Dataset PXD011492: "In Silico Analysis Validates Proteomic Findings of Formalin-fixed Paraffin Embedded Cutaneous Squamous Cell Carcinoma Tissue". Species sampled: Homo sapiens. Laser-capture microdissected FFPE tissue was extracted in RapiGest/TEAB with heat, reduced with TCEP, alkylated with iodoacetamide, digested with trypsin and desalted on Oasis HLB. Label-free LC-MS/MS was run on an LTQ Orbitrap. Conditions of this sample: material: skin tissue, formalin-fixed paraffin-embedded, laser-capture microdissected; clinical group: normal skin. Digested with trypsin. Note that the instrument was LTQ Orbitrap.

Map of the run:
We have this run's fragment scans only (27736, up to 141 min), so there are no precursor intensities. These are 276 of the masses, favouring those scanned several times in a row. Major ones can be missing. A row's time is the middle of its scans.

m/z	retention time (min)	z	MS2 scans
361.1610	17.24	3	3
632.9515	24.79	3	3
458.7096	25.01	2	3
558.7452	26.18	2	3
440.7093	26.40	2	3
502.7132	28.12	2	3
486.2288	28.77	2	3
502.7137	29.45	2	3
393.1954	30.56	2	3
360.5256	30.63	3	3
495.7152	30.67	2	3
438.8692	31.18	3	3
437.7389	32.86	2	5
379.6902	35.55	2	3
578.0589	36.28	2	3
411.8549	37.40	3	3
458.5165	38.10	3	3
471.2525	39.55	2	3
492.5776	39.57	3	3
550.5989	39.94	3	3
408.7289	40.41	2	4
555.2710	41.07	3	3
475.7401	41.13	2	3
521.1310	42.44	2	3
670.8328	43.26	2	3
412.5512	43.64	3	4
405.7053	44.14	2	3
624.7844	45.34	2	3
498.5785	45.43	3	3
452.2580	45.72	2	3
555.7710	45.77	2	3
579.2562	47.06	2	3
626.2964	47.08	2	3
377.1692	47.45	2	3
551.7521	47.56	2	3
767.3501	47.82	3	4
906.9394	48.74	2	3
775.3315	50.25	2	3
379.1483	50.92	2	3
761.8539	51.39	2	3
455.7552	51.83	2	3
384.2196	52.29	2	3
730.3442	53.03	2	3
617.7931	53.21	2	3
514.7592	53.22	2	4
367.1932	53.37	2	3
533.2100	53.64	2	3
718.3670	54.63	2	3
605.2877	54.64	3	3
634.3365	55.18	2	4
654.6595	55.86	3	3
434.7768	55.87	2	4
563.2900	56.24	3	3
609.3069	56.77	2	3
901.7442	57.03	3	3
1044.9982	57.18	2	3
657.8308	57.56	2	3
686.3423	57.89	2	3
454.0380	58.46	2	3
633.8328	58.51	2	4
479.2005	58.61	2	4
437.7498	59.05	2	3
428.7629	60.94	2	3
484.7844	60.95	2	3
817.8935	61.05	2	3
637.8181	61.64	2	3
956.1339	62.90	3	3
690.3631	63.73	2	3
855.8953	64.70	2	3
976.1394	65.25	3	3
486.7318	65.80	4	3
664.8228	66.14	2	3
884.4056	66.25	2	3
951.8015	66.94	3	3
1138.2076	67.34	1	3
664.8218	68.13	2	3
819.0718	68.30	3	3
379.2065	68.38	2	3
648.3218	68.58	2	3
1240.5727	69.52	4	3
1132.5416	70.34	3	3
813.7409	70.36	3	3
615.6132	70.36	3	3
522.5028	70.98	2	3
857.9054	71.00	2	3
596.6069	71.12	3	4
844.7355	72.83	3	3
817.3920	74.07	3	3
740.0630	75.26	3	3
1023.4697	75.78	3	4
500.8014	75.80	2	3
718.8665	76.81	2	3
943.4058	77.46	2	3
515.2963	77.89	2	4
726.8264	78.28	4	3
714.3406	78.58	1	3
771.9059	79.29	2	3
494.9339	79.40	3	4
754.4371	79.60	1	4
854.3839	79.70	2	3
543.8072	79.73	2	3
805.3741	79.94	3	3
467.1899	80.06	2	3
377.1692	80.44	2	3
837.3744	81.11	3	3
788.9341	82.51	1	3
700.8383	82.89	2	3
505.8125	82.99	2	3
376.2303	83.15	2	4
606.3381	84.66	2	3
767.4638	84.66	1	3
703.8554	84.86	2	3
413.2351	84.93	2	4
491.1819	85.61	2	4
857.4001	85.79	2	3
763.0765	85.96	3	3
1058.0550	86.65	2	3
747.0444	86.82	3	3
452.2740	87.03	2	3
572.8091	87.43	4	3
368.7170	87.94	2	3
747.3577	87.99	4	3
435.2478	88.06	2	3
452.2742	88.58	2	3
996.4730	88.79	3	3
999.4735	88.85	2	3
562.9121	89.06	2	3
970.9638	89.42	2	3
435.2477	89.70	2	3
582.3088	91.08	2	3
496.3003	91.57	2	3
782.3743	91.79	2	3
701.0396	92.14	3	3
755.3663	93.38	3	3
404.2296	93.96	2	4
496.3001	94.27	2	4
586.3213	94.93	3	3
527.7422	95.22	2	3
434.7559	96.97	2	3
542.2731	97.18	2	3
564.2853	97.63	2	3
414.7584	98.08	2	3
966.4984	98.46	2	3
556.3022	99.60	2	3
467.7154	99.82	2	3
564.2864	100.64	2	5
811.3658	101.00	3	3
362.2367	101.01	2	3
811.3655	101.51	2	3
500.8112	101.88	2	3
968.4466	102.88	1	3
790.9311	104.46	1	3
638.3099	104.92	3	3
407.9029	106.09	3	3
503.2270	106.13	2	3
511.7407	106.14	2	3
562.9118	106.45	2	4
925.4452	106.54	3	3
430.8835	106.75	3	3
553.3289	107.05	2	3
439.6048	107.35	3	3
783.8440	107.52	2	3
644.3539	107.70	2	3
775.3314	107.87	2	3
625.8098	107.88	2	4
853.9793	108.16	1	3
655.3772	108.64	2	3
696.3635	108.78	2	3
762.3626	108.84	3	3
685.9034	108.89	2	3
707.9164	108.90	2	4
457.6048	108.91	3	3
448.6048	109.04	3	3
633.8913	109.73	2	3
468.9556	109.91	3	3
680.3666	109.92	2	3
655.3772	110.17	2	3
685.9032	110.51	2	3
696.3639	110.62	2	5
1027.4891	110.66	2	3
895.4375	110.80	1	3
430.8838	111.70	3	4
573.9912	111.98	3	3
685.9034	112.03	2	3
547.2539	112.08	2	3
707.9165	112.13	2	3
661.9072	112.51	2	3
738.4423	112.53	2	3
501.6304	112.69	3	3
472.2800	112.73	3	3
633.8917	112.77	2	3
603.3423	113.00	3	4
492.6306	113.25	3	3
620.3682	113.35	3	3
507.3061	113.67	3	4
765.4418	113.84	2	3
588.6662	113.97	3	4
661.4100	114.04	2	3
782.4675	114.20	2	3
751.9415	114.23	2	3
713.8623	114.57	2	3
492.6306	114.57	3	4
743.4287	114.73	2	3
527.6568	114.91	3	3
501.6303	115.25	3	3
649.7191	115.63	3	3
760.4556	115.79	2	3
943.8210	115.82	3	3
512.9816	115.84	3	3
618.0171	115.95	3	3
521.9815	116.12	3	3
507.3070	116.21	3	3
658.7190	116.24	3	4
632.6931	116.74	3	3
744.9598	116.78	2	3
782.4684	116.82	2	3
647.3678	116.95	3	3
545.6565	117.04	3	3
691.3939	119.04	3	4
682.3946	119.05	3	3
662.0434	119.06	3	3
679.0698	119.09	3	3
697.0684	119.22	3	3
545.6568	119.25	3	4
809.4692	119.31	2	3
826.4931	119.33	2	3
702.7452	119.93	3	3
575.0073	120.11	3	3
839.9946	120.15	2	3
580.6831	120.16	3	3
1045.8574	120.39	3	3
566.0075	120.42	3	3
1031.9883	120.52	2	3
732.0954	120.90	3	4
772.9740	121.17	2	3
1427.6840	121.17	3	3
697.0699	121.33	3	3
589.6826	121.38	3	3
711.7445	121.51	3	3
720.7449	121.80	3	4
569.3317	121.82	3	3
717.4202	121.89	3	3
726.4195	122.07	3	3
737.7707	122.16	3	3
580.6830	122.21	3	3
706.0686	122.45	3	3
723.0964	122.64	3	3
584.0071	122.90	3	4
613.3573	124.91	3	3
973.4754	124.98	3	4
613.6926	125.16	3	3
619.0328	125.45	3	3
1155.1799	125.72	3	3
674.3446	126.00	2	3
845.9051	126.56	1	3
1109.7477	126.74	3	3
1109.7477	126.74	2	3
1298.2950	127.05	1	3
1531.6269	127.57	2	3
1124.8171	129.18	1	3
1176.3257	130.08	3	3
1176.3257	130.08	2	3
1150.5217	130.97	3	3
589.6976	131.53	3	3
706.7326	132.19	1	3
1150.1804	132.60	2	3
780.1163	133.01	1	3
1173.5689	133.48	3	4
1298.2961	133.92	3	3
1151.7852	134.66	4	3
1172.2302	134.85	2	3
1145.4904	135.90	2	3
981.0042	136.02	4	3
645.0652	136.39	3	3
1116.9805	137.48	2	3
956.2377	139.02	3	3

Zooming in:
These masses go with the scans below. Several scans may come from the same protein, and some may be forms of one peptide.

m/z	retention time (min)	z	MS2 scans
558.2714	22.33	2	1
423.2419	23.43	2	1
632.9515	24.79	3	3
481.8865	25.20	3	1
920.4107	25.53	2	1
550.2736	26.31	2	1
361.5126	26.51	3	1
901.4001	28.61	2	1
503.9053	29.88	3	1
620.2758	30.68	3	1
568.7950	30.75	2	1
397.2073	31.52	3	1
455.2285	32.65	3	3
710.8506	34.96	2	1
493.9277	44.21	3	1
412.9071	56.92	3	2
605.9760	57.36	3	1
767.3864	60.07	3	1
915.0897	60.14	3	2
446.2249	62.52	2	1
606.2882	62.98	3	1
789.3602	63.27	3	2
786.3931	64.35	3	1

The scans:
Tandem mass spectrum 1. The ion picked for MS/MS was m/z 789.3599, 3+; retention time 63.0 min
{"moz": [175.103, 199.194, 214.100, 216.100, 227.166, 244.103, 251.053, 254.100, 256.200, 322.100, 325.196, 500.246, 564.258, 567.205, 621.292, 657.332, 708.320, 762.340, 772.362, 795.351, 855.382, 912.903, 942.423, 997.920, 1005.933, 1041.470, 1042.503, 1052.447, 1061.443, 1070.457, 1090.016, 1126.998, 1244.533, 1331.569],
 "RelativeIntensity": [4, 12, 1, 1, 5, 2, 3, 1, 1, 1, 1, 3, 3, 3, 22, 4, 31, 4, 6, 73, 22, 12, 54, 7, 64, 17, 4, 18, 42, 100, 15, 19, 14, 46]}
Fragment assignments: y(6) = 621.292; y(7) = 708.320; y(8) = 795.351; y(9) = 942.423; y(12) = 1244.533; y(13) = 1331.569; y(16)++ = 855.382; y(17)++ = 912.903; y(19)++ = 1005.933; y(20)++ = 1070.457; y(21)++ = 1126.998; y(20)-H2O++ = 1061.443
Sequence: LLEGEDAH(+57.02)LSSSQFSSGSQSSR
How sure: likely, 70%
Competing matches: another sequence or form, unlikely, 30%
Protein: Keratin, type I cytoskeletal 14 (KRT14, P02533) (or a close relative), if the peptide is right

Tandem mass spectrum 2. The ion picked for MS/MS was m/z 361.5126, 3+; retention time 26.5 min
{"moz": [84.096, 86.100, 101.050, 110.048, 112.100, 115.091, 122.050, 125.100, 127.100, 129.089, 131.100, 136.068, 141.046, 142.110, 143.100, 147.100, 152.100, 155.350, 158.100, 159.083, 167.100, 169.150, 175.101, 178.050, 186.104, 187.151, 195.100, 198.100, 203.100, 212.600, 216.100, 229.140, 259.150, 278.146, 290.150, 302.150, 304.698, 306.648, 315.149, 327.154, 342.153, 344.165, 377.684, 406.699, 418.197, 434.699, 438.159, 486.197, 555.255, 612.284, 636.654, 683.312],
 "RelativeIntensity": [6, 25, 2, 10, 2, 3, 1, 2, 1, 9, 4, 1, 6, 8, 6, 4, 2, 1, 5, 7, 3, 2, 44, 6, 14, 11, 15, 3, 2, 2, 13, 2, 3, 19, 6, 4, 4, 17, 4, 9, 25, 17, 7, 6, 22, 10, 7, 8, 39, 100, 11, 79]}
Fragment assignments: y(2) = 290.150; y(3) = 418.197; y(4) = 555.255; y(5) = 612.284; y(5)++ = 306.648; y(6) = 683.312; y(7)++ = 377.684; y(9)++ = 434.699
Sequence: LTGGAAGHQDR
How sure: confident, 98%
Competing matches: none found
Protein: Ly6/PLAUR domain-containing protein 3 (LYPD3, O95274)

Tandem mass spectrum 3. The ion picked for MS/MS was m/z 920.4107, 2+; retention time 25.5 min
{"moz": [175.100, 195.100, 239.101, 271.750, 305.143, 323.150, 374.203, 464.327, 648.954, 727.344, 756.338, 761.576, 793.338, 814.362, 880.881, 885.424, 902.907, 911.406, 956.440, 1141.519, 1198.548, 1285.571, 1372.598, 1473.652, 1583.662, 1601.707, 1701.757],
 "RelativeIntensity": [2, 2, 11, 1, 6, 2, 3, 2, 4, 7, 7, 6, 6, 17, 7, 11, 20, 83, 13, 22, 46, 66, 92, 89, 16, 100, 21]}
Fragment assignments: y(3) = 374.203; y(6) = 727.344; y(7) = 814.362; y(8) = 885.424; y(9) = 956.440; y(11) = 1141.519; y(12) = 1198.548; y(13) = 1285.571; y(14) = 1372.598; y(15) = 1473.652; y(16) = 1601.707; b(8) = 756.338; precursor-H2O++ = 911.406
Sequence: HTQTSSGGQAASSHEQAR
How sure: confident, 99%
Competing matches: none found
Protein: Filaggrin (FLG, P20930)

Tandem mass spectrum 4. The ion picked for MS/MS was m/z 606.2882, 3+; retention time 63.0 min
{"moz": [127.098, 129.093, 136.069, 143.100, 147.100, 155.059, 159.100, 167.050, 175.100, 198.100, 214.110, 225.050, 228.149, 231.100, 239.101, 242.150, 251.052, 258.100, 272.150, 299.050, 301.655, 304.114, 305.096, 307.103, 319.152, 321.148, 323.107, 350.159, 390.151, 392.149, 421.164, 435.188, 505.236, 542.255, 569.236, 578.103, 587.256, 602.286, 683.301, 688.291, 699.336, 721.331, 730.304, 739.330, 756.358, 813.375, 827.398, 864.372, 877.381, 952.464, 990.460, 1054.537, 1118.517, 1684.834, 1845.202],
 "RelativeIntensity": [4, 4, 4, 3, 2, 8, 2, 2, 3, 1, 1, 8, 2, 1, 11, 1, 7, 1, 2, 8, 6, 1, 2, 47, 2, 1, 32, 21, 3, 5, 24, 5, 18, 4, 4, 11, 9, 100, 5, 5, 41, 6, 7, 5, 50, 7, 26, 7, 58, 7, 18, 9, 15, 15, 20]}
Fragment assignments: y(5) = 505.236; y(6) = 602.286; y(7) = 699.336; y(8) = 756.358; y(9) = 827.398; b(6) = 569.236; b(10) = 877.381; b(11) = 990.460; b(13) = 1118.517; y(8)-NH3 = 739.330; int. GLA = 242.150
Sequence: GPP(+15.99)GPM(+15.99)GPPGLAGPPGESGR
How sure: unlikely, 10%
Competing matches: GPP(+15.99)GPMGPP(+15.99)GLAGPPGESGR, unlikely, 10%; GP(+15.99)P(+15.99)GPMGPPGLAGPPGESGR, unlikely, 5%; GPP(+15.99)GP(+15.99)MGPPGLAGPPGESGR, unlikely, 5%; another sequence or form, likely, 70%
Protein: Collagen alpha-1(I) chain (COL1A1, P02452), if the peptide is right

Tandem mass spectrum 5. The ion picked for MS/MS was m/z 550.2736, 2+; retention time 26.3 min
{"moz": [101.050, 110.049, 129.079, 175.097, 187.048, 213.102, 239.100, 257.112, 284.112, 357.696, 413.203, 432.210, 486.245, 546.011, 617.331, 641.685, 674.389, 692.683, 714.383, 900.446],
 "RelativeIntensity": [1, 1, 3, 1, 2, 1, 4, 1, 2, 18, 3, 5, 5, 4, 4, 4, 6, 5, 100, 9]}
Fragment assignments: y(6) = 617.331; y(7) = 714.383; y(7)++ = 357.696; y(9) = 900.446; y(10)++ = 486.245
Sequence: GAAGEPGKAGER
How sure: probable, 90%
Competing matches: none found
Protein: Collagen alpha-1(I) chain (COL1A1, P02452)

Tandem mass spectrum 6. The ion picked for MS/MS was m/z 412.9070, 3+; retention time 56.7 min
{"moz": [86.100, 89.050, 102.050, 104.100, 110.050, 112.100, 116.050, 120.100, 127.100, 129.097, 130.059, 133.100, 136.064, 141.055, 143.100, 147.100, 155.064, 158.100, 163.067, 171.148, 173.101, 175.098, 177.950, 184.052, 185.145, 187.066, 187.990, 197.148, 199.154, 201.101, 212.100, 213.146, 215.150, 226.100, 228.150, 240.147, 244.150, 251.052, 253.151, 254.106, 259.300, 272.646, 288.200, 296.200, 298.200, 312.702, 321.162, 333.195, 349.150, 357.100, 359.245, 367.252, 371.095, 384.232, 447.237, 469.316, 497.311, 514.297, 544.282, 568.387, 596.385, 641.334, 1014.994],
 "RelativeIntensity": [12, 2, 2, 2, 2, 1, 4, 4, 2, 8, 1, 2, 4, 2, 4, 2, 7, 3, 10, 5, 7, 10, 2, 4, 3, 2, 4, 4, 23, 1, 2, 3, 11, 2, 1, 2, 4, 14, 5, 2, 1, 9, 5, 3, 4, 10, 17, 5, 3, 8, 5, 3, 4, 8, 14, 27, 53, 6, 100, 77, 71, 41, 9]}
Fragment assignments: y(4) = 447.237; y(5) = 544.282; y(5)++ = 272.646; y(6) = 641.334; b(3) = 384.232; b(4) = 497.311; b(5) = 596.385; a(5) = 568.387; int. PN = 212.100
Sequence: (+57.02)-IRGLVPPNASR
How sure: possible, 60%
Competing matches: another sequence or form, possible, 40%
Protein: Galectin-7 (LGALS7, P47929), if the peptide is right

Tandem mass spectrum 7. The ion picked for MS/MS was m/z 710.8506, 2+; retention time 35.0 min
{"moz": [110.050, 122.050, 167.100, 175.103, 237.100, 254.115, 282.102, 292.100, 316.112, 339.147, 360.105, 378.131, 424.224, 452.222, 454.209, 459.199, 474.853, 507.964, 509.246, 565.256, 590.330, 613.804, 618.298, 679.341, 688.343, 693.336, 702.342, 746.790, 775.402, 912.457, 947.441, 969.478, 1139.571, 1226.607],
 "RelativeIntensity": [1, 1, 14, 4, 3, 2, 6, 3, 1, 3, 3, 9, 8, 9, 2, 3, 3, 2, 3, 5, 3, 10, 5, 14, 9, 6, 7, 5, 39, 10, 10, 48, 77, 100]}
Fragment assignments: y(6) = 590.330; y(8) = 775.402; y(9) = 912.457; y(10) = 969.478; y(12) = 1139.571; y(13) = 1226.607; y(13)++ = 613.804; b(3) = 339.147; b(4) = 452.222; b(5) = 509.246; b(12)-H2O++ = 565.256; a(4) = 424.224; precursor-NH3++ = 702.342
Sequence: H(+57.02)SGIGHGQASSAVR
How sure: possible, 50%
Competing matches: (+57.02)-HSGIGHGQASSAVR, possible, 40%
Protein: Filaggrin (FLG, P20930)

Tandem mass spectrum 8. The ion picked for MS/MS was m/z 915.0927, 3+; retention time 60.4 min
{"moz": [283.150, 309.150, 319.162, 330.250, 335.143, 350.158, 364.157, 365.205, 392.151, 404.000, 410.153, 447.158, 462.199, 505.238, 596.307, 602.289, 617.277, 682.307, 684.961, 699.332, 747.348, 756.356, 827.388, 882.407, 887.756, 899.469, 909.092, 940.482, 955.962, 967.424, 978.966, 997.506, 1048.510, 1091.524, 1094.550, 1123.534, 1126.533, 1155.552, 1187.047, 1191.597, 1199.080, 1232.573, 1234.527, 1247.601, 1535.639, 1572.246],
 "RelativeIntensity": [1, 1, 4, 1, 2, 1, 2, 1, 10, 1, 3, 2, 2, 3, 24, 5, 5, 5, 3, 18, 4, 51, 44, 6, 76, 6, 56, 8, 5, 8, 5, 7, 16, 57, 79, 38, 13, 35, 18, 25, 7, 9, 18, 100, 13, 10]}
Fragment assignments: y(5) = 505.238; y(6) = 602.289; y(7) = 699.332; y(8) = 756.356; y(9) = 827.388; y(10) = 940.482; y(11) = 997.506; y(12) = 1094.550; y(13) = 1191.597; y(13)++ = 596.307; y(24)++ = 1123.534; y(7)-NH3 = 682.307; y(24)-CH4SO++ = 1091.524; b(11)-NH3 = 967.424; b(14)-NH3 = 1234.527; b(14)-H2O++ = 617.277; b(17)-NH3 = 1535.639; precursor-H2O+++ = 909.092
Sequence: QGPSGASGERGPP(+15.99)GPM(+15.99)GPPGLAGPPGESGR
How sure: unlikely, 20%
Competing matches: QGPSGASGERGPP(+15.99)GP(+15.99)MGPPGLAGPPGESGR, unlikely, 10%; QGPSGASGERGP(+15.99)P(+15.99)GPMGPPGLAGPPGESGR, unlikely, 5%; another sequence or form, likely, 65%
Protein: Collagen alpha-1(I) chain (COL1A1, P02452), if the peptide is right

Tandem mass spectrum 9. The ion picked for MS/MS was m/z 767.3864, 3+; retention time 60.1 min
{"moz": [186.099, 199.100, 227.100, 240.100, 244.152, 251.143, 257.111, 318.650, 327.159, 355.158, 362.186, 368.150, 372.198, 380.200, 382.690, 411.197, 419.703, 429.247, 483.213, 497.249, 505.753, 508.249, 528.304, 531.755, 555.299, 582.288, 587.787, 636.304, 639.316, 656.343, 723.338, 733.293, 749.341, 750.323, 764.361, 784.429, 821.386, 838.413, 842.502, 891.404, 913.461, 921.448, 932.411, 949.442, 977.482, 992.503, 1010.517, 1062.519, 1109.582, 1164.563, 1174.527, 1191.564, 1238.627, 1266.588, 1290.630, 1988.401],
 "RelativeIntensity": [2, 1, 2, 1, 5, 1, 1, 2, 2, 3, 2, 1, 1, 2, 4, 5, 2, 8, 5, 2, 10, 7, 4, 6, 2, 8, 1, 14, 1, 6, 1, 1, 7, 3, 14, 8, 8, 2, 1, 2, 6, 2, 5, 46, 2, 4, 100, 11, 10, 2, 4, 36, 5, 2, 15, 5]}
Fragment assignments: y(4) = 429.247; y(5) = 528.304; y(7) = 784.429; y(8) = 913.461; y(9) = 1010.517; y(9)++ = 505.753; y(10) = 1109.582; y(10)++ = 555.299; y(11) = 1238.627; b(4) = 508.249; b(5) = 636.304; b(5)++ = 318.650; b(6) = 764.361; b(6)++ = 382.690; b(7) = 821.386; b(7)++ = 411.197; b(8) = 949.442; b(9) = 1062.519; b(9)++ = 531.755; b(10) = 1191.564; b(11) = 1290.630; y(9)-H2O = 992.503; y(9)-NH3++ = 497.249; b(3)-H2O = 362.186; b(8)-NH3 = 932.411; b(10)-NH3 = 1174.527; a(8) = 921.448; int. PE = 227.100; int. PEQ = 355.158; int. PEQQ = 483.213; int. PEQQV = 582.288
Sequence: HLEQQQGQLEVPEQQVGQPK
How sure: confident, 99%
Competing matches: none found
Protein: Involucrin (IVL, P07476)

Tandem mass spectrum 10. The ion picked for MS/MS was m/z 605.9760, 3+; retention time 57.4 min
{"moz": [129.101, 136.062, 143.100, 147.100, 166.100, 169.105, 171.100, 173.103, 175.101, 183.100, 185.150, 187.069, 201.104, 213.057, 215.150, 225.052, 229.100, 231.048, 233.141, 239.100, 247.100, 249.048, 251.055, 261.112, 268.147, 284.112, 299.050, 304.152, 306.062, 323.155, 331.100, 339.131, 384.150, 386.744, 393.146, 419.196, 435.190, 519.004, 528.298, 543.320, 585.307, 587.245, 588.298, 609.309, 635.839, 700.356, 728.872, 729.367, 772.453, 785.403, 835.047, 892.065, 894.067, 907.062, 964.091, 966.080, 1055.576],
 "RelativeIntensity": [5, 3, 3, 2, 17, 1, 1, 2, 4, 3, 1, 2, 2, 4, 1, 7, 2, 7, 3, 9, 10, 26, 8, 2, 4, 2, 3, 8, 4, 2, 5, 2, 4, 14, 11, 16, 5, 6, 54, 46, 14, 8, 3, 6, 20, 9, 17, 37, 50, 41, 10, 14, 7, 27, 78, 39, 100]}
Fragment assignments: y(5) = 543.320; y(7) = 772.453; y(7)++ = 386.744; y(10) = 1055.576; y(10)++ = 528.298; y(11)++ = 585.307; y(12)++ = 635.839; y(13)++ = 700.356; y(14)++ = 728.872; y(15)++ = 785.403; b(2)-H2O = 229.100; int. GE = 187.069
Sequence: VM(+15.99)LGETNPADSK(+14.02)PGTIR
How sure: probable, 85%
Competing matches: another sequence or form, unlikely, 15%
Protein: Nucleoside diphosphate kinase B (NME2, P22392) (or a close relative)

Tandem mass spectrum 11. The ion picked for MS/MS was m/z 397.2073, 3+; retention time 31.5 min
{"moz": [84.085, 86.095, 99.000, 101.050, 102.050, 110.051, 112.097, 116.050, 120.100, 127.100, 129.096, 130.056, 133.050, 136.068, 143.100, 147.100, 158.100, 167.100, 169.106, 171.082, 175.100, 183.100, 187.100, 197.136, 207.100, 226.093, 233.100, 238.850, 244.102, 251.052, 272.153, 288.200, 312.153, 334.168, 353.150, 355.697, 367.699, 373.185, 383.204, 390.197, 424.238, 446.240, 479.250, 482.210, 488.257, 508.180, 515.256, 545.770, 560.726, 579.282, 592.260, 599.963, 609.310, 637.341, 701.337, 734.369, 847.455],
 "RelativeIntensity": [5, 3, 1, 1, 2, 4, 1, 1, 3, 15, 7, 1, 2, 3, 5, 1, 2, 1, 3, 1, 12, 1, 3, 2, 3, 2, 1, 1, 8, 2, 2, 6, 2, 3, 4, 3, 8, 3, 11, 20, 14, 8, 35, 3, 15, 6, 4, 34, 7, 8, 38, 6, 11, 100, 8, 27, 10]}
Fragment assignments: y(5) = 592.260; y(6) = 734.369; y(7) = 847.455; y(8)++ = 488.257; y(9)++ = 545.770; y(8)-H2O++ = 479.250; immonium L/I = 86.095
Sequence: VDQLK(+14.02)SDQSR
How sure: probable, 90%
Competing matches: none found
Protein: Keratin, type II cytoskeletal 1 (KRT1, P04264) (or a close relative)

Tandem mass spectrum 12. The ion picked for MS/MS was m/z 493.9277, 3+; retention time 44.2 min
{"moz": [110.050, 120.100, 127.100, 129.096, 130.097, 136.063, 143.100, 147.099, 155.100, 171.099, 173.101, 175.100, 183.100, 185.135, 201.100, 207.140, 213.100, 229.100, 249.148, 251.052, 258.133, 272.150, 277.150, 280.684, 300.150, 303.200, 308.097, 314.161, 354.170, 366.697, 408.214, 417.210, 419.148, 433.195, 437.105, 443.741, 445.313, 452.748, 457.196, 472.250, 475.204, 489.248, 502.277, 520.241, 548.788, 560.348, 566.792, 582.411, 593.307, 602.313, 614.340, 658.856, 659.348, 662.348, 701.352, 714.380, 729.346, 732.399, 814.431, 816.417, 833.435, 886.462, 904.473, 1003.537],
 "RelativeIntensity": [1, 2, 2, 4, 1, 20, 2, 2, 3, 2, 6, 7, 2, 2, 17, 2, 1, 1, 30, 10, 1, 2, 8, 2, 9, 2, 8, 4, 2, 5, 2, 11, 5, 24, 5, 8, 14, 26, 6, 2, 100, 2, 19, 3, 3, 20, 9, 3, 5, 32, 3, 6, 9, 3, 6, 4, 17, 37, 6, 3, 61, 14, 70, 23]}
Fragment assignments: none
Sequence: not identified

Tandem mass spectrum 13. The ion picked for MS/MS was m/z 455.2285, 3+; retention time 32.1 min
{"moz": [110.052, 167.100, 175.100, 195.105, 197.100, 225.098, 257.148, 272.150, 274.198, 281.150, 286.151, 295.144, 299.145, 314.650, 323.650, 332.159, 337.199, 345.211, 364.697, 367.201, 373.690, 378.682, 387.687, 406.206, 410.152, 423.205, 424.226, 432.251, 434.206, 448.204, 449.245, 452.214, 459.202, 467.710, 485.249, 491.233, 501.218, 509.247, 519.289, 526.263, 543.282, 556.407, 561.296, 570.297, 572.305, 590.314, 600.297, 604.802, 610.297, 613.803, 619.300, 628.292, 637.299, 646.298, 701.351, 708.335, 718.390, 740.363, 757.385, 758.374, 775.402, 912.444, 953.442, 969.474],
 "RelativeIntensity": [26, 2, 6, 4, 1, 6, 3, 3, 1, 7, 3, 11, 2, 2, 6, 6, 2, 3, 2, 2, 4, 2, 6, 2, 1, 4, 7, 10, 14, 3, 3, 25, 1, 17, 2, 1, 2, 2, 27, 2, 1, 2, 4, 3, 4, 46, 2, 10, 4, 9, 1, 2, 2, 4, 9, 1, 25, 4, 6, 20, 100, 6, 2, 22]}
Fragment assignments: y(4) = 432.251; y(5) = 519.289; y(6) = 590.314; y(7) = 718.390; y(8) = 775.402; y(10) = 969.474; y(10)++ = 485.249; y(12)++ = 570.297; b(2) = 225.098; b(6)++ = 295.144; b(7) = 646.298; b(8)++ = 387.687; b(9)++ = 423.205; y(6)-H2O = 572.305; y(7)-NH3 = 701.351; y(8)-H2O = 757.385; y(8)-NH3 = 758.374; y(12)-H2O++ = 561.296; y(13)-H2O++ = 604.802; b(7)-H2O = 628.292; b(7)-H2O++ = 314.650; b(8)-H2O++ = 378.682; a(2) = 197.100
Sequence: HSGIGHGQASSAVR
How sure: confident, 99%
Competing matches: none found
Protein: Filaggrin (FLG, P20930)

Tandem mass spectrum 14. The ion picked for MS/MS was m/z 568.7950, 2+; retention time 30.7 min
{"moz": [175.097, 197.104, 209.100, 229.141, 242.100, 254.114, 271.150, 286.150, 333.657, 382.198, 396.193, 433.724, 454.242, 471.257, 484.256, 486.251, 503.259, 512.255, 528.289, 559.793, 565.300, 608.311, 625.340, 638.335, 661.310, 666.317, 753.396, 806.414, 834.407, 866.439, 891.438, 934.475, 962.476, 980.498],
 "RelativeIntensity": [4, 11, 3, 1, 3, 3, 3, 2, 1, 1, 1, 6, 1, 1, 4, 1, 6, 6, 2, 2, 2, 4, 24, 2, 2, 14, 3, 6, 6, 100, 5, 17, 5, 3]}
Fragment assignments: none
Sequence: no confident match

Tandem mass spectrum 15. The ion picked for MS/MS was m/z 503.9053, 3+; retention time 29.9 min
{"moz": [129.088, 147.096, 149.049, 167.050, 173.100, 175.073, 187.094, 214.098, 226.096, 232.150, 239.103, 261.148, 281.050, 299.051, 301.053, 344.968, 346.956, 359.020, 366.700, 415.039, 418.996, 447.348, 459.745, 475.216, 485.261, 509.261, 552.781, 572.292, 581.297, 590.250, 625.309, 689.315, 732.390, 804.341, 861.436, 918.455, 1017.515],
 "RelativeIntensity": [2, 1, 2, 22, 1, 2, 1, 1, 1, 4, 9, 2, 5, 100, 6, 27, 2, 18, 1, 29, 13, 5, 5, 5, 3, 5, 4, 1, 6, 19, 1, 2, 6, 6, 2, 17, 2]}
Fragment assignments: y(7) = 732.390; y(7)++ = 366.700; y(8) = 861.436; y(9) = 918.455; y(10) = 1017.515; y(10)++ = 509.261; y(11)++ = 552.781; y(12)++ = 581.297; b(2) = 175.073; y(12)-H2O++ = 572.292
Sequence: SSSSGSVGESSSK(+14.02)GPR
How sure: unlikely, 35%
Competing matches: another sequence or form, likely, 65%
Protein: Keratin, type I cytoskeletal 10 (KRT10, P13645) (or a close relative), if the peptide is right

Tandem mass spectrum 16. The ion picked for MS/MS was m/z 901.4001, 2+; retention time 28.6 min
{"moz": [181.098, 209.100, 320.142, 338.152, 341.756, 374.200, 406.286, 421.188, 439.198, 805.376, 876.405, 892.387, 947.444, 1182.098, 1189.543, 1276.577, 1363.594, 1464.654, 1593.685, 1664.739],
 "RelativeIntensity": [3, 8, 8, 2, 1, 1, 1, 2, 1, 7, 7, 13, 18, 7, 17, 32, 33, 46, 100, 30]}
Fragment assignments: y(7) = 805.376; y(8) = 876.405; y(9) = 947.444; y(12) = 1189.543; y(13) = 1276.577; y(14) = 1363.594; y(15) = 1464.654; y(16) = 1593.685; y(17) = 1664.739; b(2) = 209.100; b(3) = 338.152; b(4) = 439.198; b(4)-H2O = 421.188; precursor-H2O++ = 892.387
Sequence: HAETSSGGQAASSQEQAR
How sure: confident, 99%
Competing matches: none found
Protein: Filaggrin (FLG, P20930)

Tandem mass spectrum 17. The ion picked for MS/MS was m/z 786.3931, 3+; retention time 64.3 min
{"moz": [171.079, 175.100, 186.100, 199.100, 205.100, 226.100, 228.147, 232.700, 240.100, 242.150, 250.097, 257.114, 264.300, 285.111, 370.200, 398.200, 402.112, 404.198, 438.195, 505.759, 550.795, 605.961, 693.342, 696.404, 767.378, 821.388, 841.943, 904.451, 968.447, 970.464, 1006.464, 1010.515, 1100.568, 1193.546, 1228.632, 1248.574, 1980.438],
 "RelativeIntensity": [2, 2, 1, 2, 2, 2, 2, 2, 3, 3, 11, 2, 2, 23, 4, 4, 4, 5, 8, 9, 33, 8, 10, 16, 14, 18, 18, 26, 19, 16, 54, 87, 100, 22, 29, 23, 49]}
Fragment assignments: y(9) = 1010.515; y(9)++ = 505.759; b(5) = 693.342; b(6) = 821.388; b(8) = 1006.464; b(10) = 1248.574
Sequence: (+57.02)-HLEQQQGQLEVPEQQVGQPK
How sure: unlikely, 25%
Competing matches: H(+57.02)LEQQQGQLEVPEQQVGQPK, unlikely, 10%; another sequence or form, likely, 65%
Protein: Involucrin (IVL, P07476), if the peptide is right

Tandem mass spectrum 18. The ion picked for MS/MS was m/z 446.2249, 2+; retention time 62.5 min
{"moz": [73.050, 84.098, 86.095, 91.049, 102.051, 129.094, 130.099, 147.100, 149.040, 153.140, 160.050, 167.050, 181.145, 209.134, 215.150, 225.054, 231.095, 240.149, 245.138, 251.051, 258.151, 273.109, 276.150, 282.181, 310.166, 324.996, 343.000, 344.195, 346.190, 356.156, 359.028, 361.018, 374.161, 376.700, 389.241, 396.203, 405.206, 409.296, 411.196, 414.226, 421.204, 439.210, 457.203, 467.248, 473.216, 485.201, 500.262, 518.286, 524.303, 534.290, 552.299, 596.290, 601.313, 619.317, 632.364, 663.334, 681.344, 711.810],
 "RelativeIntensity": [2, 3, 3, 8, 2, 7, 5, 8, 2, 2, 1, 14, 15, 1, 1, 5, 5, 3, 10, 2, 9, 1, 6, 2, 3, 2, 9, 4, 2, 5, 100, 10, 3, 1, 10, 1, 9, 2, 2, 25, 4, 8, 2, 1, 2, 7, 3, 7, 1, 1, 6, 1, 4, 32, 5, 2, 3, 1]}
Fragment assignments: y(2) = 276.150; y(3) = 389.241; y(4) = 518.286; y(4)-H2O = 500.262; b(4)-H2O = 485.201; immonium L/I = 86.095
Sequence: MELEIEK
How sure: probable, 90%
Competing matches: none found
Protein: Protein hinderin (KIAA1328, Q86T90)

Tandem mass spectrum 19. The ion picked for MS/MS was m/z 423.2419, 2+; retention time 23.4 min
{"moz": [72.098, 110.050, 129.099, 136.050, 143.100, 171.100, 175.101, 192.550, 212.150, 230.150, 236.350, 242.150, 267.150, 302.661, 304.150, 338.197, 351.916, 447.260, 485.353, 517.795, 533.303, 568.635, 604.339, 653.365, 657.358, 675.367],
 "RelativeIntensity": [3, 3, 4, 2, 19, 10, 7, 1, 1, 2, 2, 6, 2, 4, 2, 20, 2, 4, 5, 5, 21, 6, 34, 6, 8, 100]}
Fragment assignments: y(4) = 533.303; y(5) = 604.339; y(6) = 675.367; y(6)++ = 338.197; b(3) = 242.150; y(6)-H2O = 657.358; b(7)-H2O = 653.365; int. SK(+14.02) = 230.150
Sequence: AVAASK(+14.02)ER
How sure: likely, 80%
Competing matches: AVAASKE(+14.02)R, unlikely, 10%
Protein: Histone H1.4 (H1-4, P10412) (or a close relative)

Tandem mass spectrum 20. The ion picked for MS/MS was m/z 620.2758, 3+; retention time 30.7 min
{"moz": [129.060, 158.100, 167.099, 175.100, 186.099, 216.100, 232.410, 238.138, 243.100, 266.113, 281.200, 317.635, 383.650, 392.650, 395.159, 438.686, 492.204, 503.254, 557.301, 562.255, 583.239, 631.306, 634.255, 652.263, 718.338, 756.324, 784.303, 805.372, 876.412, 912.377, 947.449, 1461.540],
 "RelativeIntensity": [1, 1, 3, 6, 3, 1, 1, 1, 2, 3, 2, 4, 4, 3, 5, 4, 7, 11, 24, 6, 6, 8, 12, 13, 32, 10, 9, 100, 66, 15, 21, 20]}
Fragment assignments: y(4) = 503.254; y(5) = 631.306; y(6) = 718.338; y(7) = 805.372; y(8) = 876.412; y(9) = 947.449; b(3) = 395.159; b(5) = 583.239; b(8) = 784.303; b(9) = 912.377; b(10)++ = 492.204; b(6)-H2O = 652.263; b(8)-H2O++ = 383.650; a(8) = 756.324
Sequence: (+57.02)-HAETSSGGQAASSQEQAR
How sure: unlikely, 25%
Competing matches: H(+57.02)AETSSGGQAASSQEQAR, unlikely, 10%; another sequence or form, likely, 65%
Protein: Filaggrin (FLG, P20930), if the peptide is right

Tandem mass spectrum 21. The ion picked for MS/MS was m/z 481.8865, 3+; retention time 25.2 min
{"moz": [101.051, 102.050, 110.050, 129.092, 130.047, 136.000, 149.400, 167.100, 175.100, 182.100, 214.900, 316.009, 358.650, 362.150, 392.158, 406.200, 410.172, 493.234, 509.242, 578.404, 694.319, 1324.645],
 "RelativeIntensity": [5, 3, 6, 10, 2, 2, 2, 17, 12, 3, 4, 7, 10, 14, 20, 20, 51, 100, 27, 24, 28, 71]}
Fragment assignments: y(4) = 406.200; y(5) = 493.234; b(3) = 410.172; b(4) = 509.242; b(6) = 694.319
Sequence: (+57.02)-HSQVGQEQSSGSR
How sure: unlikely, 25%
Competing matches: H(+57.02)SQVGQEQSSGSR, unlikely, 10%; another sequence or form, likely, 65%
Protein: Filaggrin (FLG, P20930), if the peptide is right

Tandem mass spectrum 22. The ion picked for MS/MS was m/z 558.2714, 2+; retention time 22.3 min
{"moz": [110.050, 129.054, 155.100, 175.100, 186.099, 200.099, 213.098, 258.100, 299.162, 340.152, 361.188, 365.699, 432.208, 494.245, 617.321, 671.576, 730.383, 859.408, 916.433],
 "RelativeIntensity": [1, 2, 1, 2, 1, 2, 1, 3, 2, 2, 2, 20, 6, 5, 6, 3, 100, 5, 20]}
Fragment assignments: y(3) = 361.188; y(7) = 730.383; y(7)++ = 365.699; y(9) = 916.433; y(10)++ = 494.245; b(3) = 200.099
Sequence: GAAGEP(+15.99)GKAGER
How sure: unlikely, 35%
Competing matches: another sequence or form, likely, 65%
Protein: Collagen alpha-1(I) chain (COL1A1, P02452), if the peptide is right

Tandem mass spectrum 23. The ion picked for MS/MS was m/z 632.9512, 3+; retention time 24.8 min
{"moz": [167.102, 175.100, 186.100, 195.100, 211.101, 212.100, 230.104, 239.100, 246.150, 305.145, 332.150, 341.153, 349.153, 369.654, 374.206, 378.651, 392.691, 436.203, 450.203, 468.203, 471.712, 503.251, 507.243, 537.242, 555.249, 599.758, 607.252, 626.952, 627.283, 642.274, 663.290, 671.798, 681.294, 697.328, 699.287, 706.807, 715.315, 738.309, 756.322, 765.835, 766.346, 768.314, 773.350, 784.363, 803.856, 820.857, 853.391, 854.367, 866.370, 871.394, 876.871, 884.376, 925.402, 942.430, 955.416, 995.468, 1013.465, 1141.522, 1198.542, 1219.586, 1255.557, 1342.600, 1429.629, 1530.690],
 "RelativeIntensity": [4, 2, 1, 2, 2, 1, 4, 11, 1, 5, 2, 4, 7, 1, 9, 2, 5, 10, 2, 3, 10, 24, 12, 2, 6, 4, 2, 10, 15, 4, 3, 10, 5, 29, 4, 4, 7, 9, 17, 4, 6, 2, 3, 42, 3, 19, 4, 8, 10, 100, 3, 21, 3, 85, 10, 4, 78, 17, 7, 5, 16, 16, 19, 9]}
Compared with scan 3, the neutral mass is about 57.02 Da heavier. Recurring here: scan 3's b(8) and y(3). Moved by the same mass: that scan's y(6) to 784.363, y(7) to 871.394, y(8) to 942.430, y(9) to 1013.465, y(11) to 1198.542.
Fragment assignments: y(2) = 246.150; y(3) = 374.206; y(4) = 503.251; y(5) = 697.328; y(6) = 784.363; y(6)++ = 392.691; y(7) = 871.394; y(7)++ = 436.203; y(8) = 942.430; y(8)++ = 471.712; y(9) = 1013.465; y(9)++ = 507.243; y(10) = 1141.522; y(11) = 1198.542; y(12) = 1255.557; y(13) = 1342.600; y(13)++ = 671.798; y(14) = 1429.629; y(14)++ = 715.315; y(15) = 1530.690; y(15)++ = 765.835; b(5) = 555.249; b(6) = 642.274; b(7) = 699.287; b(8) = 756.322; b(9) = 884.376; b(10) = 955.416; y(6)-H2O = 766.346; y(7)-H2O = 853.391; y(7)-NH3 = 854.367; y(8)-NH3 = 925.402; y(9)-H2O = 995.468; y(13)-NH3++ = 663.290; y(14)-NH3++ = 706.807; y(16)-H2O++ = 820.857; b(3)-H2O = 349.153; b(4)-H2O = 450.203; b(5)-H2O = 537.242; b(7)-H2O = 681.294; b(7)-H2O++ = 341.153; b(8)-H2O = 738.309; b(8)-H2O++ = 369.654; b(9)-H2O = 866.370; precursor-H2O+++ = 626.952; precursor-NH3+++ = 627.283
Sequence: HTQTSSGGQAASSH(+57.02)EQAR
How sure: probable, 90%
Competing matches: none found
Protein: Filaggrin (FLG, P20930)

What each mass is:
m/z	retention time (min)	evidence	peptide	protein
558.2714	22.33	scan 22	GAAGEP(+15.99)GKAGER (only a guess)	COL1A1, if the peptide is right
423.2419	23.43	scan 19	AVAASK(+14.02)ER (site uncertain)	H1-4 (or a close relative)
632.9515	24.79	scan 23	HTQTSSGGQAASSH(+57.02)EQAR	FLG
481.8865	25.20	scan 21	(+57.02)-HSQVGQEQSSGSR (only a guess)	FLG, if the peptide is right
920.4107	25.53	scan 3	HTQTSSGGQAASSHEQAR	FLG
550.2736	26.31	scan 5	GAAGEPGKAGER	COL1A1
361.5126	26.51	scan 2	LTGGAAGHQDR	LYPD3
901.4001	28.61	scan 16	HAETSSGGQAASSQEQAR	FLG
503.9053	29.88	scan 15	SSSSGSVGESSSK(+14.02)GPR (only a guess)	KRT10 (or a close relative), if the peptide is right
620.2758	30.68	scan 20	(+57.02)-HAETSSGGQAASSQEQAR (only a guess)	FLG, if the peptide is right
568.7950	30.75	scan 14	no label	-
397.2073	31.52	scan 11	VDQLK(+14.02)SDQSR	KRT1 (or a close relative)
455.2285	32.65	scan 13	HSGIGHGQASSAVR	FLG
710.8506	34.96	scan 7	H(+57.02)SGIGHGQASSAVR (site uncertain)	FLG
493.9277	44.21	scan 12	no label	-
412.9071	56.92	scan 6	(+57.02)-IRGLVPPNASR (uncertain)	LGALS7, if the peptide is right
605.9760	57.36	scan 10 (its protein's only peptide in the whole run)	VM(+15.99)LGETNPADSK(+14.02)PGTIR	NME2 (or a close relative) (rests on one peptide)
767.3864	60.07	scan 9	HLEQQQGQLEVPEQQVGQPK	IVL
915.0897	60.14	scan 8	QGPSGASGERGPP(+15.99)GPM(+15.99)GPPGLAGPPGESGR (only a guess)	COL1A1, if the peptide is right
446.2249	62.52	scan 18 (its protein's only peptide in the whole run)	MELEIEK	KIAA1328 (rests on one peptide)
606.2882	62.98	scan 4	GPP(+15.99)GPM(+15.99)GPPGLAGPPGESGR (only a guess)	COL1A1, if the peptide is right
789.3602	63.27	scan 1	LLEGEDAH(+57.02)LSSSQFSSGSQSSR (uncertain)	KRT14 (or a close relative), if the peptide is right
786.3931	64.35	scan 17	(+57.02)-HLEQQQGQLEVPEQQVGQPK (only a guess)	IVL, if the peptide is right

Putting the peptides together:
- Scans 3, 7, 13, 16 and 23: 3 peptides of Filaggrin (FLG, P20930). These scans cover residues 1657-1674, 2019-2032 and 2630-2647 of its 4061 residues. Scans 20 and 21 may belong here too.